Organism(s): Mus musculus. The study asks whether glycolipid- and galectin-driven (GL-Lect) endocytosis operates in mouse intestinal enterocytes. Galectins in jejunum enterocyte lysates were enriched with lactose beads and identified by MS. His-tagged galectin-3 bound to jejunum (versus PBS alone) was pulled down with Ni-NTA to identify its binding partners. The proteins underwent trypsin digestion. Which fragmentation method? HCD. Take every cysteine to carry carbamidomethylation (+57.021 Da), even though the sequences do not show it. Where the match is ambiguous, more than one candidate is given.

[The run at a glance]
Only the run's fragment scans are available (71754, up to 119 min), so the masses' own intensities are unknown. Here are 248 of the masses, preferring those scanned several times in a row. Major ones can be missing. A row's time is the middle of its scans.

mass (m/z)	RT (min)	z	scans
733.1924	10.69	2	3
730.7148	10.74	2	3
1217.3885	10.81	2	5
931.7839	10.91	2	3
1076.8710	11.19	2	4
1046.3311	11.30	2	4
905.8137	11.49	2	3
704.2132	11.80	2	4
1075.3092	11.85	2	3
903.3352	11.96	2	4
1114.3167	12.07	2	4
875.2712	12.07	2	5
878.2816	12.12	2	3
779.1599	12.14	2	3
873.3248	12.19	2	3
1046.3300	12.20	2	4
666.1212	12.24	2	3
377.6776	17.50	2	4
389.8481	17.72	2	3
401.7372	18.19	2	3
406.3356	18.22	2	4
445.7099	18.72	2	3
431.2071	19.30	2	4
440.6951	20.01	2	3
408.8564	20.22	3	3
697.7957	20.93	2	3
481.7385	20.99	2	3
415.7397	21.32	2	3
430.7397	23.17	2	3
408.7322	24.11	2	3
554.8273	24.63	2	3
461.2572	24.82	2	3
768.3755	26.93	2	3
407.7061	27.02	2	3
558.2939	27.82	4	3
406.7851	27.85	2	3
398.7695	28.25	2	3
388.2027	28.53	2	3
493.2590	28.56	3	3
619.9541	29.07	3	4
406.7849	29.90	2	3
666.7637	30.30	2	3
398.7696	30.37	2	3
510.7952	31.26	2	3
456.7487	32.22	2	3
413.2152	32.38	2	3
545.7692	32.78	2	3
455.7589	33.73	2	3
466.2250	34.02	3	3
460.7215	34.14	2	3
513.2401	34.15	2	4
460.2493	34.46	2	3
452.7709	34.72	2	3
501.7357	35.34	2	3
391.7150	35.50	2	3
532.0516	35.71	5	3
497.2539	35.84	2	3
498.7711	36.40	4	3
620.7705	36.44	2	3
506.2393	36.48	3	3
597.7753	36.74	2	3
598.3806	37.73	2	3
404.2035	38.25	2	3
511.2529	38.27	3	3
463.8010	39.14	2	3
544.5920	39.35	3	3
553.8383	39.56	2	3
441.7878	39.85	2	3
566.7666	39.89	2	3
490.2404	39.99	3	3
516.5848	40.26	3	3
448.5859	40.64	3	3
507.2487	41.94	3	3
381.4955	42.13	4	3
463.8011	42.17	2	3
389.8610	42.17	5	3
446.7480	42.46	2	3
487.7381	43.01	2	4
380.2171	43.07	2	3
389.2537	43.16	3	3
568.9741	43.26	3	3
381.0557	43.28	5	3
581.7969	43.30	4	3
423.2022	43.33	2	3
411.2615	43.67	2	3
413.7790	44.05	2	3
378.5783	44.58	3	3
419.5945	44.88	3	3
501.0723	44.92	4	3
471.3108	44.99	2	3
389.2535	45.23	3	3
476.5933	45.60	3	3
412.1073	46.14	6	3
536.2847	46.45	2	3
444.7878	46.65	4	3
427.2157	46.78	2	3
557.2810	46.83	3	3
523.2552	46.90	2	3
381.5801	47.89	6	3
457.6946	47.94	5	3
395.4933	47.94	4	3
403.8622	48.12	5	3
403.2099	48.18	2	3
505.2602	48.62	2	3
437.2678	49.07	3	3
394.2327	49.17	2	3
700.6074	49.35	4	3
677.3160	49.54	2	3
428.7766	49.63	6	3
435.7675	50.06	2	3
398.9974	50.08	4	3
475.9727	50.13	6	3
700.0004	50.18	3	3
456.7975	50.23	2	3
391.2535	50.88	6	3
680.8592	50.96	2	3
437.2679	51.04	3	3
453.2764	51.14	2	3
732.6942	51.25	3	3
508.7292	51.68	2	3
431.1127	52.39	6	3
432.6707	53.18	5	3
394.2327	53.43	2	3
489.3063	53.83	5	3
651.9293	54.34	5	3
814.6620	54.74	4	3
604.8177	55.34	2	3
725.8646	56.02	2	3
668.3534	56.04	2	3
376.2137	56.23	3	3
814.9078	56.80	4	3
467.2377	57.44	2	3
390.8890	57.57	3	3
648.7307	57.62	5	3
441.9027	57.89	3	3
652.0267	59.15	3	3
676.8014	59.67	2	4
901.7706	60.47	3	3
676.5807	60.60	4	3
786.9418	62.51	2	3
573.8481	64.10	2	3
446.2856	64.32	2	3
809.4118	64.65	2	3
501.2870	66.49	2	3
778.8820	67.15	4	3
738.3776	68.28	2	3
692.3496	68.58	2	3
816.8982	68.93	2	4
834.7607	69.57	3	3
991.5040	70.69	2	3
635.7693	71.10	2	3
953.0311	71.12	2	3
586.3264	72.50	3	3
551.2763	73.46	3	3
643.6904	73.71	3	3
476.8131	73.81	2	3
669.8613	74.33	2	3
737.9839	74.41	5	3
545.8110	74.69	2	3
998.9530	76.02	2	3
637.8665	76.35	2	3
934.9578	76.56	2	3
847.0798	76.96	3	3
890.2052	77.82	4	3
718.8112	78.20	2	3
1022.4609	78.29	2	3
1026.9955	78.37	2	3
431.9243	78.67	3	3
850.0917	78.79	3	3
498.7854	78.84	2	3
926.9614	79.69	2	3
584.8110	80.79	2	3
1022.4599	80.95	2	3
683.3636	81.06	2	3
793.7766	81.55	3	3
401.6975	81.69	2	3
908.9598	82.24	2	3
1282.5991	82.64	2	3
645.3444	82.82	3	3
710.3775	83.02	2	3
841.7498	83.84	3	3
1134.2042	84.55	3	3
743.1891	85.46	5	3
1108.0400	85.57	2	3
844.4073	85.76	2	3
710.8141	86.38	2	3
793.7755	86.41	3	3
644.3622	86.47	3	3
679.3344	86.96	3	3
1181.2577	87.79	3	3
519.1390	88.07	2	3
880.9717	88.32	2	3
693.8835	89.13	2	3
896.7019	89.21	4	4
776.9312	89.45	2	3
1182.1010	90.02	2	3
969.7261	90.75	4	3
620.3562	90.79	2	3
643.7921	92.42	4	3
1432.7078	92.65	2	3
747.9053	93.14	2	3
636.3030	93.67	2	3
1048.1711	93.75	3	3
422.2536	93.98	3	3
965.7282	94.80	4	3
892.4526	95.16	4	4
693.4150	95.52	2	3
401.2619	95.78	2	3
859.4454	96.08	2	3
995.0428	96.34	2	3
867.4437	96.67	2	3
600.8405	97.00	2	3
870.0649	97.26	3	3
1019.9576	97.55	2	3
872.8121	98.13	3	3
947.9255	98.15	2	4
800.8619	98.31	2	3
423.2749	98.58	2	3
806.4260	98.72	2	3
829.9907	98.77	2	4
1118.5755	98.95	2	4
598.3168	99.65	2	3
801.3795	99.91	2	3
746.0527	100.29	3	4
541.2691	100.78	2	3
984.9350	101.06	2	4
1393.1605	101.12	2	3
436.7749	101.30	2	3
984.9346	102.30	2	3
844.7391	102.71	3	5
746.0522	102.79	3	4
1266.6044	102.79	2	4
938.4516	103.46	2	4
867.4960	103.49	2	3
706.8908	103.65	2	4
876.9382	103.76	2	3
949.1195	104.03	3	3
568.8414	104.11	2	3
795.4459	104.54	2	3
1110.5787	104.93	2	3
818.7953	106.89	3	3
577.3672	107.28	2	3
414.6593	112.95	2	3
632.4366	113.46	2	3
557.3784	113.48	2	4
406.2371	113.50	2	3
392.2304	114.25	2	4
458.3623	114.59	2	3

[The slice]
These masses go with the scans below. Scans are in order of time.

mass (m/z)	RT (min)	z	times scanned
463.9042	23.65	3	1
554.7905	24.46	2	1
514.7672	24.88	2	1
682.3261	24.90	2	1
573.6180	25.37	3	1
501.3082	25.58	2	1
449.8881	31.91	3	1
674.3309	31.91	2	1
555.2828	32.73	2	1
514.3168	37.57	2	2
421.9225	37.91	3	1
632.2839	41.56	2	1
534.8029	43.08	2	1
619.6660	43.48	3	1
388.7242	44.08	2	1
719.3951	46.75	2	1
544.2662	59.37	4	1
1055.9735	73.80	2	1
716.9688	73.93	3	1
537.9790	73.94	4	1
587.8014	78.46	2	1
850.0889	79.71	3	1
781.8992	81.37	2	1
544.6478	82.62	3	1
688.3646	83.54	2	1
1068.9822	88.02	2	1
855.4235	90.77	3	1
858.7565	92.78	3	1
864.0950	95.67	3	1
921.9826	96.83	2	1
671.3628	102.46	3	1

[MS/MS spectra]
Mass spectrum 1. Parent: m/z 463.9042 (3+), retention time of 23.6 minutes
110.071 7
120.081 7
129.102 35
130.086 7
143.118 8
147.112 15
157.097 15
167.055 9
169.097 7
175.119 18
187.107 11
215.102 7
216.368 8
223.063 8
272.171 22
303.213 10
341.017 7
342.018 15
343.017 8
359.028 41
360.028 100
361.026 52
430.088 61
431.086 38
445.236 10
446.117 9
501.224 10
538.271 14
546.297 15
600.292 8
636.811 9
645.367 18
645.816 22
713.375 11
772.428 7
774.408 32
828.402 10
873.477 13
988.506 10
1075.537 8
Suggested sequence: GKESELKQEEGR, moderate
Assigned peaks:
| m/z | ion |
|---|---|
| 169.097 | b2-NH3 |
| 175.119 | y1 |
| 538.271 | y9 2+ |
| 988.506 | y8 |
| 1075.537 | y9 |
Apparently also in the isolation window: VDLVCHGK [z=2] - y1 147.112, b2 215.102, y4 501.224, y5 600.292, y6 713.375, y7 828.402

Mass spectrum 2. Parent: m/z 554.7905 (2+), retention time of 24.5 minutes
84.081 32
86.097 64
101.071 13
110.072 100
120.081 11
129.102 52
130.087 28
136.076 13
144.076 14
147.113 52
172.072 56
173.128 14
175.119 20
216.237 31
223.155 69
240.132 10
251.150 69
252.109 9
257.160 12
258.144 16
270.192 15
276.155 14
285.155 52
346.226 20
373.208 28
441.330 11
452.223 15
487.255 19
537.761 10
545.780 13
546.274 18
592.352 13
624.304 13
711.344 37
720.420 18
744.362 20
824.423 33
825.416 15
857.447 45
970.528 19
Suggested sequence: NGLLSHNPEK, very strong
Assigned peaks:
| m/z | ion |
|---|---|
| 84.081 | imm(K-NH3) |
| 86.097 | imm(L/I) |
| 110.072 | imm(H) |
| 129.102 | y1-H2O |
| 130.087 | y1-NH3 |
| 144.076 | a2 |
| 147.113 | y1 |
| 172.072 | b2 |
| 252.109 | int. HN |
| 257.160 | a3 |
| 258.144 | y2-H2O |
| 276.155 | y2 |
| 285.155 | b3 |
| 373.208 | y3 |
| 452.223 | int. LSHN |
| 487.255 | y4 |
| 545.780 | precursor-H2O 2+ |
| 546.274 | precursor-NH3 2+ |
| 624.304 | y5 |
| 711.344 | y6 |
| 824.423 | y7 |

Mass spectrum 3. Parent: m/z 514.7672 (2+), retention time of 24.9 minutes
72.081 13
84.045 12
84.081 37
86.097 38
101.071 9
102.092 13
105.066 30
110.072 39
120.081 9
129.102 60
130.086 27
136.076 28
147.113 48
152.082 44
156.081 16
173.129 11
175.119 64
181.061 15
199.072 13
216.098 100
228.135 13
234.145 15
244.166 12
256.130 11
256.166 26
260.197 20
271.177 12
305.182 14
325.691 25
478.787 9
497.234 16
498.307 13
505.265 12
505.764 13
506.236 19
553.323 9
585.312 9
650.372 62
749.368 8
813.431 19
Suggested sequence: SQYPGLHAR, very strong
Assigned peaks:
| m/z | ion |
|---|---|
| 84.045 | imm(Q-NH3) |
| 86.097 | imm(L/I) |
| 101.071 | imm(Q) |
| 110.072 | imm(H) |
| 136.076 | imm(Y) |
| 175.119 | y1 |
| 199.072 | b2-NH3 |
| 216.098 | b2 |
| 325.691 | y6 2+ |
| 505.764 | precursor-H2O 2+ |
| 553.323 | y5 |
| 650.372 | y6 |
| 813.431 | y7 |

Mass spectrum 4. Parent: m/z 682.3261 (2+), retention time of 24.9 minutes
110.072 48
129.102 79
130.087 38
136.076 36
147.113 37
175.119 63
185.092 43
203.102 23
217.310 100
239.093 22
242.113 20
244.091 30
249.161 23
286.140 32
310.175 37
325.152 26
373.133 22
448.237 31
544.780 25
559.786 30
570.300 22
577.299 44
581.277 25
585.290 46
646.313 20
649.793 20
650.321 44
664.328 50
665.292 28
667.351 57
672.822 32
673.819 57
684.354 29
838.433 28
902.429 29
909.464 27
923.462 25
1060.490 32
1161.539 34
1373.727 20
Suggested sequence: TTTSAAM[Oxidation]VHCLR, very strong
Assigned peaks:
| m/z | ion |
|---|---|
| 110.072 | imm(H) |
| 175.119 | y1 |
| 185.092 | b2-H2O |
| 203.102 | b2 |
| 286.140 | b3-H2O |
| 448.237 | y3 |
| 581.277 | y10 2+ |
| 585.290 | y4 |
| 650.321 | precursor-CH4SO 2+ |
| 673.819 | precursor-NH3 2+ |
| 684.354 | y5 |
| 838.433 | y7-CH4SO |
| 902.429 | y7 |
| 909.464 | y8-CH4SO |
| 1060.490 | y9 |
| 1161.539 | y10 |

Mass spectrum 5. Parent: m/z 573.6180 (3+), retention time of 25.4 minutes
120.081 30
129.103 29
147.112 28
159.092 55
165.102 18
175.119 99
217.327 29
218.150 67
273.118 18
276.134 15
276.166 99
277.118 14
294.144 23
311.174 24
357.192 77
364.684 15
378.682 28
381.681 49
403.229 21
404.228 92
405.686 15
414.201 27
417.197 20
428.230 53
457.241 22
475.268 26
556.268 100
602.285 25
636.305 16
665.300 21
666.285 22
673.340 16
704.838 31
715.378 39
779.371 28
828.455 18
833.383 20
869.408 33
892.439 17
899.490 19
Suggested sequence: NPVHNGHALLM[Oxidation]QDTR, very strong
Assigned peaks:
| m/z | ion |
|---|---|
| 175.119 | y1 |
| 276.166 | y2 |
| 294.144 | b3-NH3 |
| 311.174 | b3 |
| 378.682 | b7 2+ |
| 381.681 | y6-NH3 2+ |
| 405.686 | b8-NH3 2+ |
| 414.201 | b8 2+ |
| 602.285 | y5-CH4SO |
| 636.305 | y11 2+ |
| 666.285 | y5 |
| 704.838 | y12 2+ |
| 779.371 | y6 |
| 828.455 | y7-CH4SO |
| 892.439 | y7 |
| 899.490 | y8-CH4SO |

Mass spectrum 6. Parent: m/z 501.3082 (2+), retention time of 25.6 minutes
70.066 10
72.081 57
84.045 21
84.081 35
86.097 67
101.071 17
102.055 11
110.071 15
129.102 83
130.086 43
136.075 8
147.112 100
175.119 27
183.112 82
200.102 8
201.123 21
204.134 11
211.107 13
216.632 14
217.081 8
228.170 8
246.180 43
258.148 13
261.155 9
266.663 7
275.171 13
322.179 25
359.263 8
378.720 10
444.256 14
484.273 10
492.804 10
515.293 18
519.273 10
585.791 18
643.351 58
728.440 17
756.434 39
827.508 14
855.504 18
Suggested sequence: RSTVAQLVK, very strong
Assigned peaks:
| m/z | ion |
|---|---|
| 72.081 | imm(V) |
| 84.045 | imm(Q-NH3) |
| 84.081 | imm(K-NH3) |
| 86.097 | imm(L/I) |
| 101.071 | imm(Q) |
| 129.102 | y1-H2O |
| 130.086 | y1-NH3 |
| 147.112 | y1 |
| 183.112 | int. TV-H2O |
| 200.102 | int. AQ |
| 201.123 | int. TV |
| 228.170 | y2-H2O |
| 246.180 | y2 |
| 258.148 | b5 2+ |
| 322.179 | b6 2+ |
| 359.263 | y3 |
| 378.720 | b7 2+ |
| 444.256 | b4 |
| 515.293 | b5 |
| 643.351 | b6 |
| 728.440 | a7 |
| 756.434 | b7 |
| 827.508 | a8 |
| 855.504 | b8 |

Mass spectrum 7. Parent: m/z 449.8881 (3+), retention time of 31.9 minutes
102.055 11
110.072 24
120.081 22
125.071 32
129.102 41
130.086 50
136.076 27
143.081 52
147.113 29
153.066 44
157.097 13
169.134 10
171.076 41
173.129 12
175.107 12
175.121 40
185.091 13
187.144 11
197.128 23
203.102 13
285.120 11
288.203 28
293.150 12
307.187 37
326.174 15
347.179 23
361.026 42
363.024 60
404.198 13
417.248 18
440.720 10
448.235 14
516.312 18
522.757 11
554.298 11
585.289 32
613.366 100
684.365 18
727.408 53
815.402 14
Relative to scan 4, this peptide measures about 16.00 Da lighter. Recurring here: that scan's b2, y1, y3, y4 and y5.
Suggested sequence: TTTSAAMVHCLR, very strong
Assigned peaks:
| m/z | ion |
|---|---|
| 110.072 | imm(H) |
| 175.107 | a2 |
| 175.121 | y1 |
| 185.091 | b2-H2O |
| 203.102 | b2 |
| 288.203 | y2 |
| 293.150 | y4 2+ |
| 448.235 | y3 |
| 522.757 | y9 2+ |
| 585.289 | y4 |
| 684.365 | y5 |
| 815.402 | y6 |

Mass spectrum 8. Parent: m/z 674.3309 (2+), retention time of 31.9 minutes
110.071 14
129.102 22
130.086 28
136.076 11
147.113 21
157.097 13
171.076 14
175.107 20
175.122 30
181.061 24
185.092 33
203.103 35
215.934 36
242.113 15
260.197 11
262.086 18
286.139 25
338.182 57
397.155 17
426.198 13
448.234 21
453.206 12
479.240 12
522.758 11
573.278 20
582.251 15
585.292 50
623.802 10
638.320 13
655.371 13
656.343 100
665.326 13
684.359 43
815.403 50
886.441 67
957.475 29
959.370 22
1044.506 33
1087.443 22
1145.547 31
The same neutral mass as scan 7, at another charge and at about the same time. Recurring here: scan 7's b2, y1, y3, y4, y5, y6 and y9 2+.
Suggested sequence: TTTSAAMVHCLR, very strong
Assigned peaks:
| m/z | ion |
|---|---|
| 110.071 | imm(H) |
| 175.107 | a2 |
| 175.122 | y1 |
| 185.092 | b2-H2O |
| 203.103 | b2 |
| 286.139 | b3-H2O |
| 448.234 | y3 |
| 479.240 | y8 2+ |
| 522.758 | y9 2+ |
| 573.278 | y10 2+ |
| 585.292 | y4 |
| 623.802 | y11 2+ |
| 665.326 | precursor-H2O 2+ |
| 684.359 | y5 |
| 815.403 | y6 |
| 886.441 | y7 |
| 957.475 | y8 |
| 1044.506 | y9 |
| 1145.547 | y10 |

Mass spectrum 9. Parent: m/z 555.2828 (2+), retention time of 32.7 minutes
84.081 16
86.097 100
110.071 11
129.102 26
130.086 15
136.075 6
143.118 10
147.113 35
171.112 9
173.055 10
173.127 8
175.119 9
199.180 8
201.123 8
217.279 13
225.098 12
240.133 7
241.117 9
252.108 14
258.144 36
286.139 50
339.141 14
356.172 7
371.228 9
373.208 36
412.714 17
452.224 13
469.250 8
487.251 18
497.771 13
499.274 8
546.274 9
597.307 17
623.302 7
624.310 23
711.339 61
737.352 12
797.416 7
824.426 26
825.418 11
Against scan 2, this peptide measures about 0.98 Da heavier. The peaks in common include that scan's y1, y3, y4, y5, y6 and y7. Shifted by that mass: that scan's b2 to 173.055, b3 to 286.139.
Suggested sequence: N[Deamidated]GLLSHNPEK, very strong
Assigned peaks:
| m/z | ion |
|---|---|
| 84.081 | imm(K-NH3) |
| 86.097 | imm(L/I) |
| 110.071 | imm(H) |
| 129.102 | y1-H2O |
| 130.086 | y1-NH3 |
| 143.118 | int. GL-CO |
| 147.113 | y1 |
| 171.112 | int. GL |
| 173.055 | b2 |
| 173.127 | int. LS-CO |
| 201.123 | int. LS |
| 225.098 | int. SH |
| 252.108 | int. HN |
| 258.144 | a3 |
| 286.139 | b3 |
| 339.141 | int. SHN |
| 356.172 | y6 2+ |
| 371.228 | int. GLLS |
| 373.208 | y3 |
| 412.714 | y7 2+ |
| 452.224 | int. LSHN |
| 469.250 | y8 2+ |
| 487.251 | y4 |
| 497.771 | y9 2+ |
| 546.274 | precursor-H2O 2+ |
| 624.310 | y5 |
| 711.339 | y6 |
| 737.352 | b7 |
| 824.426 | y7 |

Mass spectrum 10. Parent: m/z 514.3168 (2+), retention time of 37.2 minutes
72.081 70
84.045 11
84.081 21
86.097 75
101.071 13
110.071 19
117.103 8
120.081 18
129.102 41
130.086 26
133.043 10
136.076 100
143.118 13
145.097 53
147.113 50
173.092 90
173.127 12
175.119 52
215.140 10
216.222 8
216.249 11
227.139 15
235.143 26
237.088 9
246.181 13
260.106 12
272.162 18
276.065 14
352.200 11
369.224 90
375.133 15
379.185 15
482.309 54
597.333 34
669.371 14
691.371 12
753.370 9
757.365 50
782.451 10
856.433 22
Suggested sequence: unidentified

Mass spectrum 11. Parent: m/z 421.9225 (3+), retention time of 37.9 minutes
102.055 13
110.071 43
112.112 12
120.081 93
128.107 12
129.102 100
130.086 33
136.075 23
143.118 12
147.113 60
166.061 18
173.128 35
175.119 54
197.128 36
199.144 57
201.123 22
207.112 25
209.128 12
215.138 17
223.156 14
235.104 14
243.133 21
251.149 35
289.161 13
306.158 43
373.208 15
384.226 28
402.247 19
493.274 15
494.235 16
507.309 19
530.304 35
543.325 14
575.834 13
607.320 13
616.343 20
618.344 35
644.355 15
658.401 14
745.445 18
Suggested sequence: IHLEIKQLNR, very strong
Assigned peaks:
| m/z | ion |
|---|---|
| 102.055 | imm(E) |
| 110.071 | imm(H) |
| 175.119 | y1 |
| 223.156 | a2 |
| 251.149 | b2 |
| 289.161 | y2 |
| 384.226 | y9 3+ |
| 402.247 | y3 |
| 493.274 | b4 |
| 507.309 | y8 2+ |
| 530.304 | y4 |
| 575.834 | y9 2+ |
| 658.401 | y5 |

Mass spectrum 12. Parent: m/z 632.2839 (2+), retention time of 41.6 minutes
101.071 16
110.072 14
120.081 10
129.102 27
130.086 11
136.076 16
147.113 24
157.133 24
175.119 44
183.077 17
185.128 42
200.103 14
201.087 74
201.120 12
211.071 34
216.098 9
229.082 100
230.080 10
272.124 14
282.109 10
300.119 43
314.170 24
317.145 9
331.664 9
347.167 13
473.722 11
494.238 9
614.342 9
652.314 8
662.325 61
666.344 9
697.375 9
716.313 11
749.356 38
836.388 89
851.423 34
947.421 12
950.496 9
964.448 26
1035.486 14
Suggested sequence: [Acetyl]-DAAQSSPAFGDR, moderate
Assigned peaks:
| m/z | ion |
|---|---|
| 101.071 | imm(Q) |
| 120.081 | imm(F) |
| 175.119 | y1 |
| 200.103 | int. AQ |
| 201.087 | a2 |
| 211.071 | b2-H2O |
| 216.098 | int. QS |
| 229.082 | b2 |
| 272.124 | a3 |
| 282.109 | b3-H2O |
| 300.119 | b3 |
| 331.664 | y6 2+ |
| 347.167 | y3 |
| 473.722 | y9-H2O 2+ |
| 494.238 | y4 |
| 662.325 | y6 |
| 749.356 | y7 |
| 836.388 | y8 |
| 947.421 | y9-NH3 |
| 964.448 | y9 |
| 1035.486 | y10 |

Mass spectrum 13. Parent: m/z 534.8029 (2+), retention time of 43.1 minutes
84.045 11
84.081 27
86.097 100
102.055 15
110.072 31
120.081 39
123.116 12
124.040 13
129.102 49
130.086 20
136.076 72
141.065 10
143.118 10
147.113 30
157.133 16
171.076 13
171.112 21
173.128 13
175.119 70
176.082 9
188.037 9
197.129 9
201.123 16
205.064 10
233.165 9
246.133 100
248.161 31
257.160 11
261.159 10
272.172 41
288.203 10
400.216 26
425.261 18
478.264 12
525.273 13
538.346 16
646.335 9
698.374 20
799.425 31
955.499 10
Suggested sequence: LGVTCIHIR, very strong
Assigned peaks:
| m/z | ion |
|---|---|
| 86.097 | imm(L/I) |
| 110.072 | imm(H) |
| 143.118 | a2 |
| 171.112 | b2 |
| 175.119 | y1 |
| 288.203 | y2 |
| 400.216 | y6 2+ |
| 425.261 | y3 |
| 478.264 | y8 2+ |
| 538.346 | y4 |
| 698.374 | y5 |
| 799.425 | y6 |

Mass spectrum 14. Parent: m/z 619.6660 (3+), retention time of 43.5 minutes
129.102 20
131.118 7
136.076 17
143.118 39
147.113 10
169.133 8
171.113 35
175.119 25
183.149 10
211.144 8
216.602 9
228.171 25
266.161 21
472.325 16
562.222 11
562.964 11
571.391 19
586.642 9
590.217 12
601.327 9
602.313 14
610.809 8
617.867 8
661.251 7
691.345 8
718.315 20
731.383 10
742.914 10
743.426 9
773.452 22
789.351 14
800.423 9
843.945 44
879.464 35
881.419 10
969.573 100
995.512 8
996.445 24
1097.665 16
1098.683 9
Suggested sequence: VASDSYHKPVSDVALLR, very strong
Assigned peaks:
| m/z | ion |
|---|---|
| 136.076 | imm(Y) |
| 143.118 | a2 |
| 171.113 | b2 |
| 175.119 | y1 |
| 266.161 | int. HK |
| 472.325 | y4 |
| 562.964 | y15 3+ |
| 571.391 | y5 |
| 586.642 | y16 3+ |
| 617.867 | y11 2+ |
| 742.914 | y13 2+ |
| 773.452 | y7 |
| 800.423 | y14 2+ |
| 843.945 | y15 2+ |
| 879.464 | y16 2+ |
| 969.573 | y9 |
| 1097.665 | y10 |

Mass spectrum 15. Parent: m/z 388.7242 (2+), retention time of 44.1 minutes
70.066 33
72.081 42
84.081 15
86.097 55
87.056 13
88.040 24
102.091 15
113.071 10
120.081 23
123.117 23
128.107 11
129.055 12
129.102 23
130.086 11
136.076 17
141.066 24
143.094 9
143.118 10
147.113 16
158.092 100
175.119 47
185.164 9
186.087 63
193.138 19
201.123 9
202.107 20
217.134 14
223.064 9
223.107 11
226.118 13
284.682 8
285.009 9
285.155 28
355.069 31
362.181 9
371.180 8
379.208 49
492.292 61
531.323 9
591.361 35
Suggested sequence: NAVLGFR, very strong
Assigned peaks:
| m/z | ion |
|---|---|
| 72.081 | imm(V) |
| 86.097 | imm(L/I) |
| 87.056 | a1 |
| 120.081 | imm(F) |
| 158.092 | a2 |
| 175.119 | y1 |
| 186.087 | b2 |
| 285.155 | b3 |
| 362.181 | y3-NH3 |
| 379.208 | y3 |
| 492.292 | y4 |
| 591.361 | y5 |

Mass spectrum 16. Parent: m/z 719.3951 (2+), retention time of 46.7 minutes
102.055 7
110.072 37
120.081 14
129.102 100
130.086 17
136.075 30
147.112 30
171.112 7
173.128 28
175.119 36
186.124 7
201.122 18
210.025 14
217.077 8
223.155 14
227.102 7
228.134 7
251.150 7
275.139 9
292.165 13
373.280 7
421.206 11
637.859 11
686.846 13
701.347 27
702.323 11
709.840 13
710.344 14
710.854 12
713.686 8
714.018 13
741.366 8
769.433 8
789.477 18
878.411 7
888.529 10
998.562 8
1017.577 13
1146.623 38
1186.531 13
Suggested sequence: YKEEVSTVELIK, very strong
Assigned peaks:
| m/z | ion |
|---|---|
| 102.055 | imm(E) |
| 129.102 | y1-H2O |
| 130.086 | y1-NH3 |
| 136.075 | imm(Y) |
| 147.112 | y1 |
| 275.139 | b2-NH3 |
| 292.165 | b2 |
| 373.280 | y3 |
| 421.206 | b3 |
| 637.859 | y11 2+ |
| 789.477 | y7 |
| 888.529 | y8 |
| 1017.577 | y9 |
| 1146.623 | y10 |

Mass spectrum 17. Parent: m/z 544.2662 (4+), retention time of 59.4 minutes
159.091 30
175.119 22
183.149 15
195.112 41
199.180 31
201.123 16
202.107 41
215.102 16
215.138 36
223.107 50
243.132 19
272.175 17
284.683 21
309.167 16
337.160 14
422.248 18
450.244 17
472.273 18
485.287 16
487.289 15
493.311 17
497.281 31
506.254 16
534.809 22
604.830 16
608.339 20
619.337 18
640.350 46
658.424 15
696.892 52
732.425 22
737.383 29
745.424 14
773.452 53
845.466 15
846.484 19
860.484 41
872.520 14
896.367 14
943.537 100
Suggested sequence: IEWLESHQDADIEDFKAK, weak
Assigned peaks:
| m/z | ion |
|---|---|
| 159.091 | imm(W) |
| 201.123 | y2-NH3 |
| 215.138 | a2 |
| 243.132 | b2 |
| 493.311 | y4 |
| 608.339 | y5 |
| 737.383 | y6 |

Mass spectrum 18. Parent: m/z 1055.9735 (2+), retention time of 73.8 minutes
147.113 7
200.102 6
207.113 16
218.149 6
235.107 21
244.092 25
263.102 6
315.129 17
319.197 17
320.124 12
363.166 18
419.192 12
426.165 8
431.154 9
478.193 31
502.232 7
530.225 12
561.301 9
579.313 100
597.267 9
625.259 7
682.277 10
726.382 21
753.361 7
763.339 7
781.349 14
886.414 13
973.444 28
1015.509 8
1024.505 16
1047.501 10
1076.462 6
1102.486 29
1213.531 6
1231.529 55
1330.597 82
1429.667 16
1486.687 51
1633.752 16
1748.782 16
Suggested sequence: YAQDFGVVEESCFPYTAK, very strong
Assigned peaks:
| m/z | ion |
|---|---|
| 147.113 | y1 |
| 200.102 | int. AQ |
| 207.113 | a2 |
| 218.149 | y2 |
| 235.107 | b2 |
| 244.092 | int. QD |
| 263.102 | int. DF |
| 315.129 | int. AQD |
| 319.197 | y3 |
| 320.124 | int. DFG |
| 363.166 | b3 |
| 419.192 | int. DFGV |
| 478.193 | b4 |
| 561.301 | y5-H2O |
| 579.313 | y5 |
| 597.267 | a5 |
| 625.259 | b5 |
| 682.277 | b6 |
| 726.382 | y6 |
| 763.339 | b7-H2O |
| 781.349 | b7 |
| 886.414 | y7 |
| 973.444 | y8 |
| 1102.486 | y9 |
| 1231.529 | y10 |
| 1330.597 | y11 |
| 1429.667 | y12 |
| 1486.687 | y13 |
| 1633.752 | y14 |
| 1748.782 | y15 |

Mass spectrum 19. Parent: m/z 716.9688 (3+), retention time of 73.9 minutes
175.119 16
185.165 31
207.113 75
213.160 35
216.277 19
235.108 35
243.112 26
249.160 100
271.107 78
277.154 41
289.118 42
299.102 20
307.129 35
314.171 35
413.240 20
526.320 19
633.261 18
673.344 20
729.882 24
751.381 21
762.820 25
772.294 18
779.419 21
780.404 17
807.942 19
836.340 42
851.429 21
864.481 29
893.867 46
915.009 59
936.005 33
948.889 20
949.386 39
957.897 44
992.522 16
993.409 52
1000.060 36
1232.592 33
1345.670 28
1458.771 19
Suggested sequence: YAQDFGVVEESCFPYTAK + a calcium ion in place of two protons (+37.947 Da) (site open), very weak
Assigned peaks:
| m/z | ion |
|---|---|
| 207.113 | a2 |
| 235.108 | b2 |
| 762.820 | y13 2+ |
| 893.867 | y15 2+ |
| 948.889 | y16-H2O 2+ |
| 949.386 | y16-NH3 2+ |
| 957.897 | y16 2+ |
| 993.409 | y17 2+ |

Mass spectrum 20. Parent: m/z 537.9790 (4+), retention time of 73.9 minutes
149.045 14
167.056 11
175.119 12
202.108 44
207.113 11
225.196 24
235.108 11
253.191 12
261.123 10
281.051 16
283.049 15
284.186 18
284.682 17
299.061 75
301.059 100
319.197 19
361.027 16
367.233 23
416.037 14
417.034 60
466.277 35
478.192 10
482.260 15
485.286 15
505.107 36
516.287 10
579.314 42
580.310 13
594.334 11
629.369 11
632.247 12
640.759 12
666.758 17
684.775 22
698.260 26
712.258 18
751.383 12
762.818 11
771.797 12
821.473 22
Suggested sequence: YAQDFGVVEESCFPYTAK and a calcium ion in place of two protons (+37.947 Da), position not fixed by the fragments, weak
Assigned peaks:
| m/z | ion |
|---|---|
| 207.113 | a2 |
| 235.108 | b2 |
| 319.197 | y3 |
| 478.192 | b4 |
| 482.260 | y4 |
| 579.314 | y5 |
| 684.775 | y11 2+ |
| 762.818 | y13 2+ |

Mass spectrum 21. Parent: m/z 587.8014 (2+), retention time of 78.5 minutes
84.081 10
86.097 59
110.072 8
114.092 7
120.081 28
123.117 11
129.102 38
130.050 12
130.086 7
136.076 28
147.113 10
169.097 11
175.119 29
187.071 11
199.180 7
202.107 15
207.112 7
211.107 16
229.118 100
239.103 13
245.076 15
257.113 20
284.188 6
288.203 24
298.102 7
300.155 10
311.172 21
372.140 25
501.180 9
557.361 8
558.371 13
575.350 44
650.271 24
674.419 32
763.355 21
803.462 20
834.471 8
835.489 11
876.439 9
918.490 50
Suggested sequence: [Acetyl]-DVDEVSSLLR, moderate
Assigned peaks:
| m/z | ion |
|---|---|
| 86.097 | imm(L/I) |
| 130.050 | a1 |
| 175.119 | y1 |
| 229.118 | a2 |
| 239.103 | b2-H2O |
| 245.076 | int. DE |
| 257.113 | b2 |
| 288.203 | y2 |
| 372.140 | b3 |
| 501.180 | b4 |
| 575.350 | y5 |
| 674.419 | y6 |
| 803.462 | y7 |
| 918.490 | y8 |

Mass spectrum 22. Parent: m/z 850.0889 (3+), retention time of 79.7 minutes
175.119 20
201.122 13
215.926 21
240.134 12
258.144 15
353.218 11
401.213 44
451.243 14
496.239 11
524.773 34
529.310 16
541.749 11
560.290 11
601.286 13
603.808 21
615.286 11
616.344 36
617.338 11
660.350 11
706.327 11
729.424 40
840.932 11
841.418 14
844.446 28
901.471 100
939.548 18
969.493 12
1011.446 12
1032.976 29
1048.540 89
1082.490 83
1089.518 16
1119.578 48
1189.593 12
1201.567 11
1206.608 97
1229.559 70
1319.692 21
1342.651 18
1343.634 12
Suggested sequence: VASILHDDCAFLSAFGDLSKPER, very strong
Assigned peaks:
| m/z | ion |
|---|---|
| 175.119 | y1 |
| 201.122 | int. SI |
| 240.134 | b3-H2O |
| 258.144 | b3 |
| 353.218 | b4-H2O |
| 401.213 | y3 |
| 451.243 | y8 2+ |
| 524.773 | y9 2+ |
| 529.310 | y4 |
| 541.749 | b10 2+ |
| 560.290 | y10 2+ |
| 603.808 | y11 2+ |
| 615.286 | b11 2+ |
| 616.344 | y5 |
| 660.350 | y12 2+ |
| 729.424 | y6 |
| 844.446 | y7 |
| 901.471 | y8 |
| 1011.446 | b9 |
| 1032.976 | y18 2+ |
| 1048.540 | y9 |
| 1082.490 | b10 |
| 1089.518 | y19 2+ |
| 1119.578 | y10 |
| 1201.567 | a11 |
| 1206.608 | y11 |
| 1229.559 | b11 |
| 1319.692 | y12 |
| 1342.651 | b12 |

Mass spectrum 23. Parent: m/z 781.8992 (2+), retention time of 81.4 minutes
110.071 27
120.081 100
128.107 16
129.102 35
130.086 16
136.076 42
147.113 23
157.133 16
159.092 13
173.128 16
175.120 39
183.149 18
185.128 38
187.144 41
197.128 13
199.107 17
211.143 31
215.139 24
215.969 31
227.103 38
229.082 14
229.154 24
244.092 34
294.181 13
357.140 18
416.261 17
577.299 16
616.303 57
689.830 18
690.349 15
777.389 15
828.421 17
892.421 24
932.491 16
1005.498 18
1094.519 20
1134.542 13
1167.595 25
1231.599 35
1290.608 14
Suggested sequence: LAFPELDM[Oxidation]VDLQR, very strong
Assigned peaks:
| m/z | ion |
|---|---|
| 120.081 | imm(F) |
| 157.133 | a2 |
| 175.120 | y1 |
| 185.128 | b2 |
| 416.261 | y3 |
| 616.303 | y10 2+ |
| 689.830 | y11 2+ |
| 777.389 | y6 |
| 828.421 | y7-CH4SO |
| 892.421 | y7 |
| 1005.498 | y8 |
| 1134.542 | y9 |
| 1167.595 | y10-CH4SO |
| 1231.599 | y10 |

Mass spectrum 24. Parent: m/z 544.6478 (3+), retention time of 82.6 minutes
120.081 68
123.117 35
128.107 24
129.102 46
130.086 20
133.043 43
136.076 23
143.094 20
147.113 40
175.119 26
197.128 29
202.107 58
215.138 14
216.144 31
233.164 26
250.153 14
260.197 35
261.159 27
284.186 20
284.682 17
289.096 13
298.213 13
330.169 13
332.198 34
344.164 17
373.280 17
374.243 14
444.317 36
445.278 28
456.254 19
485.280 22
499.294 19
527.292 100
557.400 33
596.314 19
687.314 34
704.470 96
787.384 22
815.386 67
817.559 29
Suggested sequence: LRDAACQIFLAILK, very strong
Assigned peaks:
| m/z | ion |
|---|---|
| 120.081 | imm(F) |
| 129.102 | y1-H2O |
| 130.086 | y1-NH3 |
| 133.043 | imm(C(cam)) |
| 147.113 | y1 |
| 233.164 | int. IF-CO |
| 260.197 | y2 |
| 261.159 | int. IF |
| 289.096 | int. CQ |
| 298.213 | int. LAI |
| 332.198 | int. FLA |
| 344.164 | b6 2+ |
| 373.280 | y3 |
| 374.243 | int. IFL |
| 444.317 | y4 |
| 445.278 | int. IFLA |
| 456.254 | b4 |
| 499.294 | a5 |
| 527.292 | b5 |
| 557.400 | y5 |
| 687.314 | b6 |
| 704.470 | y6 |
| 787.384 | a7 |
| 815.386 | b7 |
| 817.559 | y7 |

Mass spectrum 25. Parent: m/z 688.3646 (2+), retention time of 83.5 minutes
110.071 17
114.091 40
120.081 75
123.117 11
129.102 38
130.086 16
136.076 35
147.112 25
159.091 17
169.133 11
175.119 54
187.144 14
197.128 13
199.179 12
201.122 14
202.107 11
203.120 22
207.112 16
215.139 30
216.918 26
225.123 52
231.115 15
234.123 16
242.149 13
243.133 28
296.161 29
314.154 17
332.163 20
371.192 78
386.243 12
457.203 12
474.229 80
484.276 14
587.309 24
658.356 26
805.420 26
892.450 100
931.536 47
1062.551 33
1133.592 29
Suggested sequence: [Acetyl]-VTAGISFAIPSDR, strong
Assigned peaks:
| m/z | ion |
|---|---|
| 114.091 | a1 |
| 120.081 | imm(F) |
| 175.119 | y1 |
| 201.122 | int. IS |
| 215.139 | a2 |
| 225.123 | b2-H2O |
| 242.149 | int. AGI |
| 243.133 | b2 |
| 296.161 | b3-H2O |
| 371.192 | b4 |
| 457.203 | y4-NH3 |
| 474.229 | y4 |
| 484.276 | b5 |
| 587.309 | y5 |
| 658.356 | y6 |
| 805.420 | y7 |
| 892.450 | y8 |
| 1062.551 | y10 |
| 1133.592 | y11 |

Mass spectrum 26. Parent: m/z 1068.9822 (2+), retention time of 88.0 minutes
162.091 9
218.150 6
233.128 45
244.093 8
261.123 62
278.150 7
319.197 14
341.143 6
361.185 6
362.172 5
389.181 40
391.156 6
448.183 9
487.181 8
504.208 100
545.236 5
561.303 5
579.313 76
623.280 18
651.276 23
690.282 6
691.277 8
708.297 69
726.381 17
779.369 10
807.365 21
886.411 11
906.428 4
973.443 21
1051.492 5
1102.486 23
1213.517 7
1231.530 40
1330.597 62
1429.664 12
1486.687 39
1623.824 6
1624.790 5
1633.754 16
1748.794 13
Relative to scan 18, the neutral mass is about 26.02 Da heavier. Recurring here: scan 18's y8, y9, y10, y11, y12, y13, y14 and y15. Moved by the same mass: scan 18's b2 to 261.123, b3 to 389.181, b4 to 504.208, b5 to 651.276, b6 to 708.297.
Suggested sequence: [Delta:H(2)C(2)]-YAQDFGVVEESCFPYTAK, strong
Assigned peaks:
| m/z | ion |
|---|---|
| 162.091 | a1 |
| 218.150 | y2 |
| 233.128 | a2 |
| 244.093 | int. QD |
| 261.123 | b2 |
| 319.197 | y3 |
| 361.185 | a3 |
| 362.172 | int. PYT |
| 389.181 | b3 |
| 448.183 | int. QDFG |
| 487.181 | b4-NH3 |
| 504.208 | b4 |
| 561.303 | y5-H2O |
| 579.313 | y5 |
| 623.280 | a5 |
| 651.276 | b5 |
| 690.282 | b6-H2O |
| 691.277 | b6-NH3 |
| 708.297 | b6 |
| 726.381 | y6 |
| 779.369 | a7 |
| 807.365 | b7 |
| 886.411 | y7 |
| 906.428 | b8 |
| 973.443 | y8 |
| 1102.486 | y9 |
| 1213.517 | y10-H2O |
| 1231.530 | y10 |
| 1330.597 | y11 |
| 1429.664 | y12 |
| 1486.687 | y13 |
| 1633.754 | y14 |
| 1748.794 | y15 |

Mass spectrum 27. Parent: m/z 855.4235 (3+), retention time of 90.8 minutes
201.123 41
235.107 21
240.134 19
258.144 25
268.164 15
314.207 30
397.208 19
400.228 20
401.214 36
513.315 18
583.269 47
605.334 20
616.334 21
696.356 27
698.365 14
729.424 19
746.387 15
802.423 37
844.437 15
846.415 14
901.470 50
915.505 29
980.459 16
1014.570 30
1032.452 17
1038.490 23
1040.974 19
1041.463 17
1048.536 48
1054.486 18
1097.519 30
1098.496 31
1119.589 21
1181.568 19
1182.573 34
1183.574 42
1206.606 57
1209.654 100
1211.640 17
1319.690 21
Relative to scan 22, the neutral mass is about 16.00 Da heavier. Recurring here: that scan's y5, y6, y7, y8, y9, y10, y11 and y12. Shifted by that mass, divided by the ion's charge: scan 22's b10 to 1098.496, y18 2+ to 1040.974, y19 2+ to 1097.519.
Suggested sequence: VASILH[Oxidation]DDCAFLSAFGDLSKPER, moderate
Assigned peaks:
| m/z | ion |
|---|---|
| 240.134 | b3-H2O |
| 258.144 | b3 |
| 314.207 | int. SIL |
| 401.214 | y3 |
| 616.334 | y5 |
| 729.424 | y6 |
| 844.437 | y7 |
| 901.470 | y8 |
| 1032.452 | y18-NH3 2+ |
| 1040.974 | y18 2+ |
| 1048.536 | y9 |
| 1097.519 | y19 2+ |
| 1098.496 | b10 |
| 1119.589 | y10 |
| 1206.606 | y11 |
| 1319.690 | y12 |

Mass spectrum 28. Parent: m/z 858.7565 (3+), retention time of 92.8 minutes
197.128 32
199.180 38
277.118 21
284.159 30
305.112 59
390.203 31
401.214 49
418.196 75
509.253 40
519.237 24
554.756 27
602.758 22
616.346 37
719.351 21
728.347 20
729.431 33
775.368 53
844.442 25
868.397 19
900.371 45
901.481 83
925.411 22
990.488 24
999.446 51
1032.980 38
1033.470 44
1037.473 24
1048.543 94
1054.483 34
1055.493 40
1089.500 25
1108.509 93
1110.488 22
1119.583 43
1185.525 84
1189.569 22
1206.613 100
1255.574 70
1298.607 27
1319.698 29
Suggested sequence: [Delta:H(2)C(2)]-VASILHDDCAFLSAFGDLSKPER, weak
Assigned peaks:
| m/z | ion |
|---|---|
| 197.128 | b2 |
| 284.159 | b3 |
| 401.214 | y3 |
| 519.237 | b9 2+ |
| 554.756 | b10 2+ |
| 616.346 | y5 |
| 719.351 | b13-H2O 2+ |
| 728.347 | b13 2+ |
| 729.431 | y6 |
| 844.442 | y7 |
| 901.481 | y8 |
| 1032.980 | y18 2+ |
| 1037.473 | b9 |
| 1048.543 | y9 |
| 1089.500 | y19 2+ |
| 1108.509 | b10 |
| 1119.583 | y10 |
| 1189.569 | y21 2+ |
| 1206.613 | y11 |
| 1255.574 | b11 |
| 1319.698 | y12 |

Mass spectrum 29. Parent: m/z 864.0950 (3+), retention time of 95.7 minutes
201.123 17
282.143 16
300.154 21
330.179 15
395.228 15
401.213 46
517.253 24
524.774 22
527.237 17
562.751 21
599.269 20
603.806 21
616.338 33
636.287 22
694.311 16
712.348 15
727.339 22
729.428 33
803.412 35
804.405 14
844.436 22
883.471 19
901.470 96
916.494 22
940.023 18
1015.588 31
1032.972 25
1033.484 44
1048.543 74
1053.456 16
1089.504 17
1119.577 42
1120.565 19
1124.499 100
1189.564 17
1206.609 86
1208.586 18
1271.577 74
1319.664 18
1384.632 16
Against scan 22, the neutral mass is about 42.02 Da heavier. Recurring here: that scan's y8, y9, y9 2+, y10, y11, y11 2+, y18 2+ and y19 2+. Shifted by that mass, divided by the ion's charge: scan 22's b3 to 300.154, b9 to 1053.456, b10 to 1124.499, b10 2+ to 562.751, b11 to 1271.577.
Suggested sequence: [Acetyl]-VASILHDDCAFLSAFGDLSKPER, weak
Assigned peaks:
| m/z | ion |
|---|---|
| 201.123 | int. SI |
| 282.143 | b3-H2O |
| 300.154 | b3 |
| 395.228 | b4-H2O |
| 401.213 | y3 |
| 524.774 | y9 2+ |
| 527.237 | b9 2+ |
| 562.751 | b10 2+ |
| 603.806 | y11 2+ |
| 616.338 | y5 |
| 636.287 | b11 2+ |
| 727.339 | b13-H2O 2+ |
| 729.428 | y6 |
| 844.436 | y7 |
| 883.471 | y8-H2O |
| 901.470 | y8 |
| 1032.972 | y18 2+ |
| 1048.543 | y9 |
| 1053.456 | b9 |
| 1089.504 | y19 2+ |
| 1119.577 | y10 |
| 1124.499 | b10 |
| 1189.564 | y21 2+ |
| 1206.609 | y11 |
| 1208.586 | b22 2+ |
| 1271.577 | b11 |
| 1384.632 | b12 |

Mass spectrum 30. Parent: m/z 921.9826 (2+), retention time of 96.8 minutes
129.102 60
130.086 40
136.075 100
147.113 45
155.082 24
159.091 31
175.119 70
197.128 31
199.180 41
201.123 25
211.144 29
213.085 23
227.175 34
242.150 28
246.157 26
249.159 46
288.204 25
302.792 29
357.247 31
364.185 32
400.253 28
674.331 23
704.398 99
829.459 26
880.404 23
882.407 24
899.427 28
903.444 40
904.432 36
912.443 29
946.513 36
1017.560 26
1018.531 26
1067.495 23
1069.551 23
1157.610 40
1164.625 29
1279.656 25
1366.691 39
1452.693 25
Suggested sequence: LYSLSDFAELPYSPLK, very strong
Assigned peaks:
| m/z | ion |
|---|---|
| 129.102 | y1-H2O |
| 130.086 | y1-NH3 |
| 136.075 | imm(Y) |
| 147.113 | y1 |
| 249.159 | a2 |
| 357.247 | y3 |
| 364.185 | b3 |
| 704.398 | y6 |
| 946.513 | y8 |
| 1017.560 | y9 |
| 1164.625 | y10 |
| 1279.656 | y11 |
| 1366.691 | y12 |

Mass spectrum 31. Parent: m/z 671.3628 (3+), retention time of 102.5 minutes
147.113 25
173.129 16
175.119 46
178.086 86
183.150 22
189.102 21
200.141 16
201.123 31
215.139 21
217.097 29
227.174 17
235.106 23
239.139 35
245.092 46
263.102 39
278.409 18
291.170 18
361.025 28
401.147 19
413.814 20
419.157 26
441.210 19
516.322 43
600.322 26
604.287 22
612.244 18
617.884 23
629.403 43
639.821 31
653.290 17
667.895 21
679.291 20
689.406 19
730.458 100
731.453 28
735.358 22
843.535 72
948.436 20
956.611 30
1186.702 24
Suggested sequence: [Acetyl]-YGSSLEFTELLTLVNRK, strong
Assigned peaks:
| m/z | ion |
|---|---|
| 147.113 | y1 |
| 173.129 | int. SL-CO |
| 178.086 | a1 |
| 201.123 | int. SL |
| 215.139 | int. LT |
| 227.174 | int. LL |
| 235.106 | a2 |
| 245.092 | b2-H2O |
| 263.102 | b2 |
| 419.157 | b4-H2O |
| 516.322 | y4 |
| 629.403 | y5 |
| 679.291 | b6 |
| 730.458 | y6 |
| 843.535 | y7 |
| 956.611 | y8 |
| 1186.702 | y10 |

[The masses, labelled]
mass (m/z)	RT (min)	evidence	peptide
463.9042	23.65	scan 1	GKESELKQEEGR (uncertain)
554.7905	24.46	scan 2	NGLLSHNPEK
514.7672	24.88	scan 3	SQYPGLHAR
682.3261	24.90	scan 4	TTTSAAM[Oxidation]VHCLR
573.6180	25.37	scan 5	NPVHNGHALLM[Oxidation]QDTR
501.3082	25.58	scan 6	RSTVAQLVK
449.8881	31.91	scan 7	TTTSAAMVHCLR
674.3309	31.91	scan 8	TTTSAAMVHCLR
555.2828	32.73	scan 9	N[Deamidated]GLLSHNPEK
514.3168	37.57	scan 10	not assigned
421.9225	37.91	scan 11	IHLEIKQLNR
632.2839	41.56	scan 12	[Acetyl]-DAAQSSPAFGDR (uncertain)
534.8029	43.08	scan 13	LGVTCIHIR
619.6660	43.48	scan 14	VASDSYHKPVSDVALLR
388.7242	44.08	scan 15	NAVLGFR
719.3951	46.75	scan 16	YKEEVSTVELIK
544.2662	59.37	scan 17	IEWLESHQDADIEDFKAK (uncertain)
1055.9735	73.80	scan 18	YAQDFGVVEESCFPYTAK
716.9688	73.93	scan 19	YAQDFGVVEESCFPYTAK with a calcium ion in place of two protons (+37.947 Da); the site is not settled (only a guess)
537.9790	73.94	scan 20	YAQDFGVVEESCFPYTAK + a calcium ion in place of two protons (+37.947 Da) (site open) (only a guess)
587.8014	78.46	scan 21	[Acetyl]-DVDEVSSLLR (uncertain)
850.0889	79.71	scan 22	VASILHDDCAFLSAFGDLSKPER
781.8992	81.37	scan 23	LAFPELDM[Oxidation]VDLQR
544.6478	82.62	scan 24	LRDAACQIFLAILK
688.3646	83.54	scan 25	[Acetyl]-VTAGISFAIPSDR
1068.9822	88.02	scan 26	[Delta:H(2)C(2)]-YAQDFGVVEESCFPYTAK
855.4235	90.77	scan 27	VASILH[Oxidation]DDCAFLSAFGDLSKPER (uncertain)
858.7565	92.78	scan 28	[Delta:H(2)C(2)]-VASILHDDCAFLSAFGDLSKPER (only a guess)
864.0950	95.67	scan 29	[Acetyl]-VASILHDDCAFLSAFGDLSKPER (uncertain)
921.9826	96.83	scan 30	LYSLSDFAELPYSPLK
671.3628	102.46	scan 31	[Acetyl]-YGSSLEFTELLTLVNRK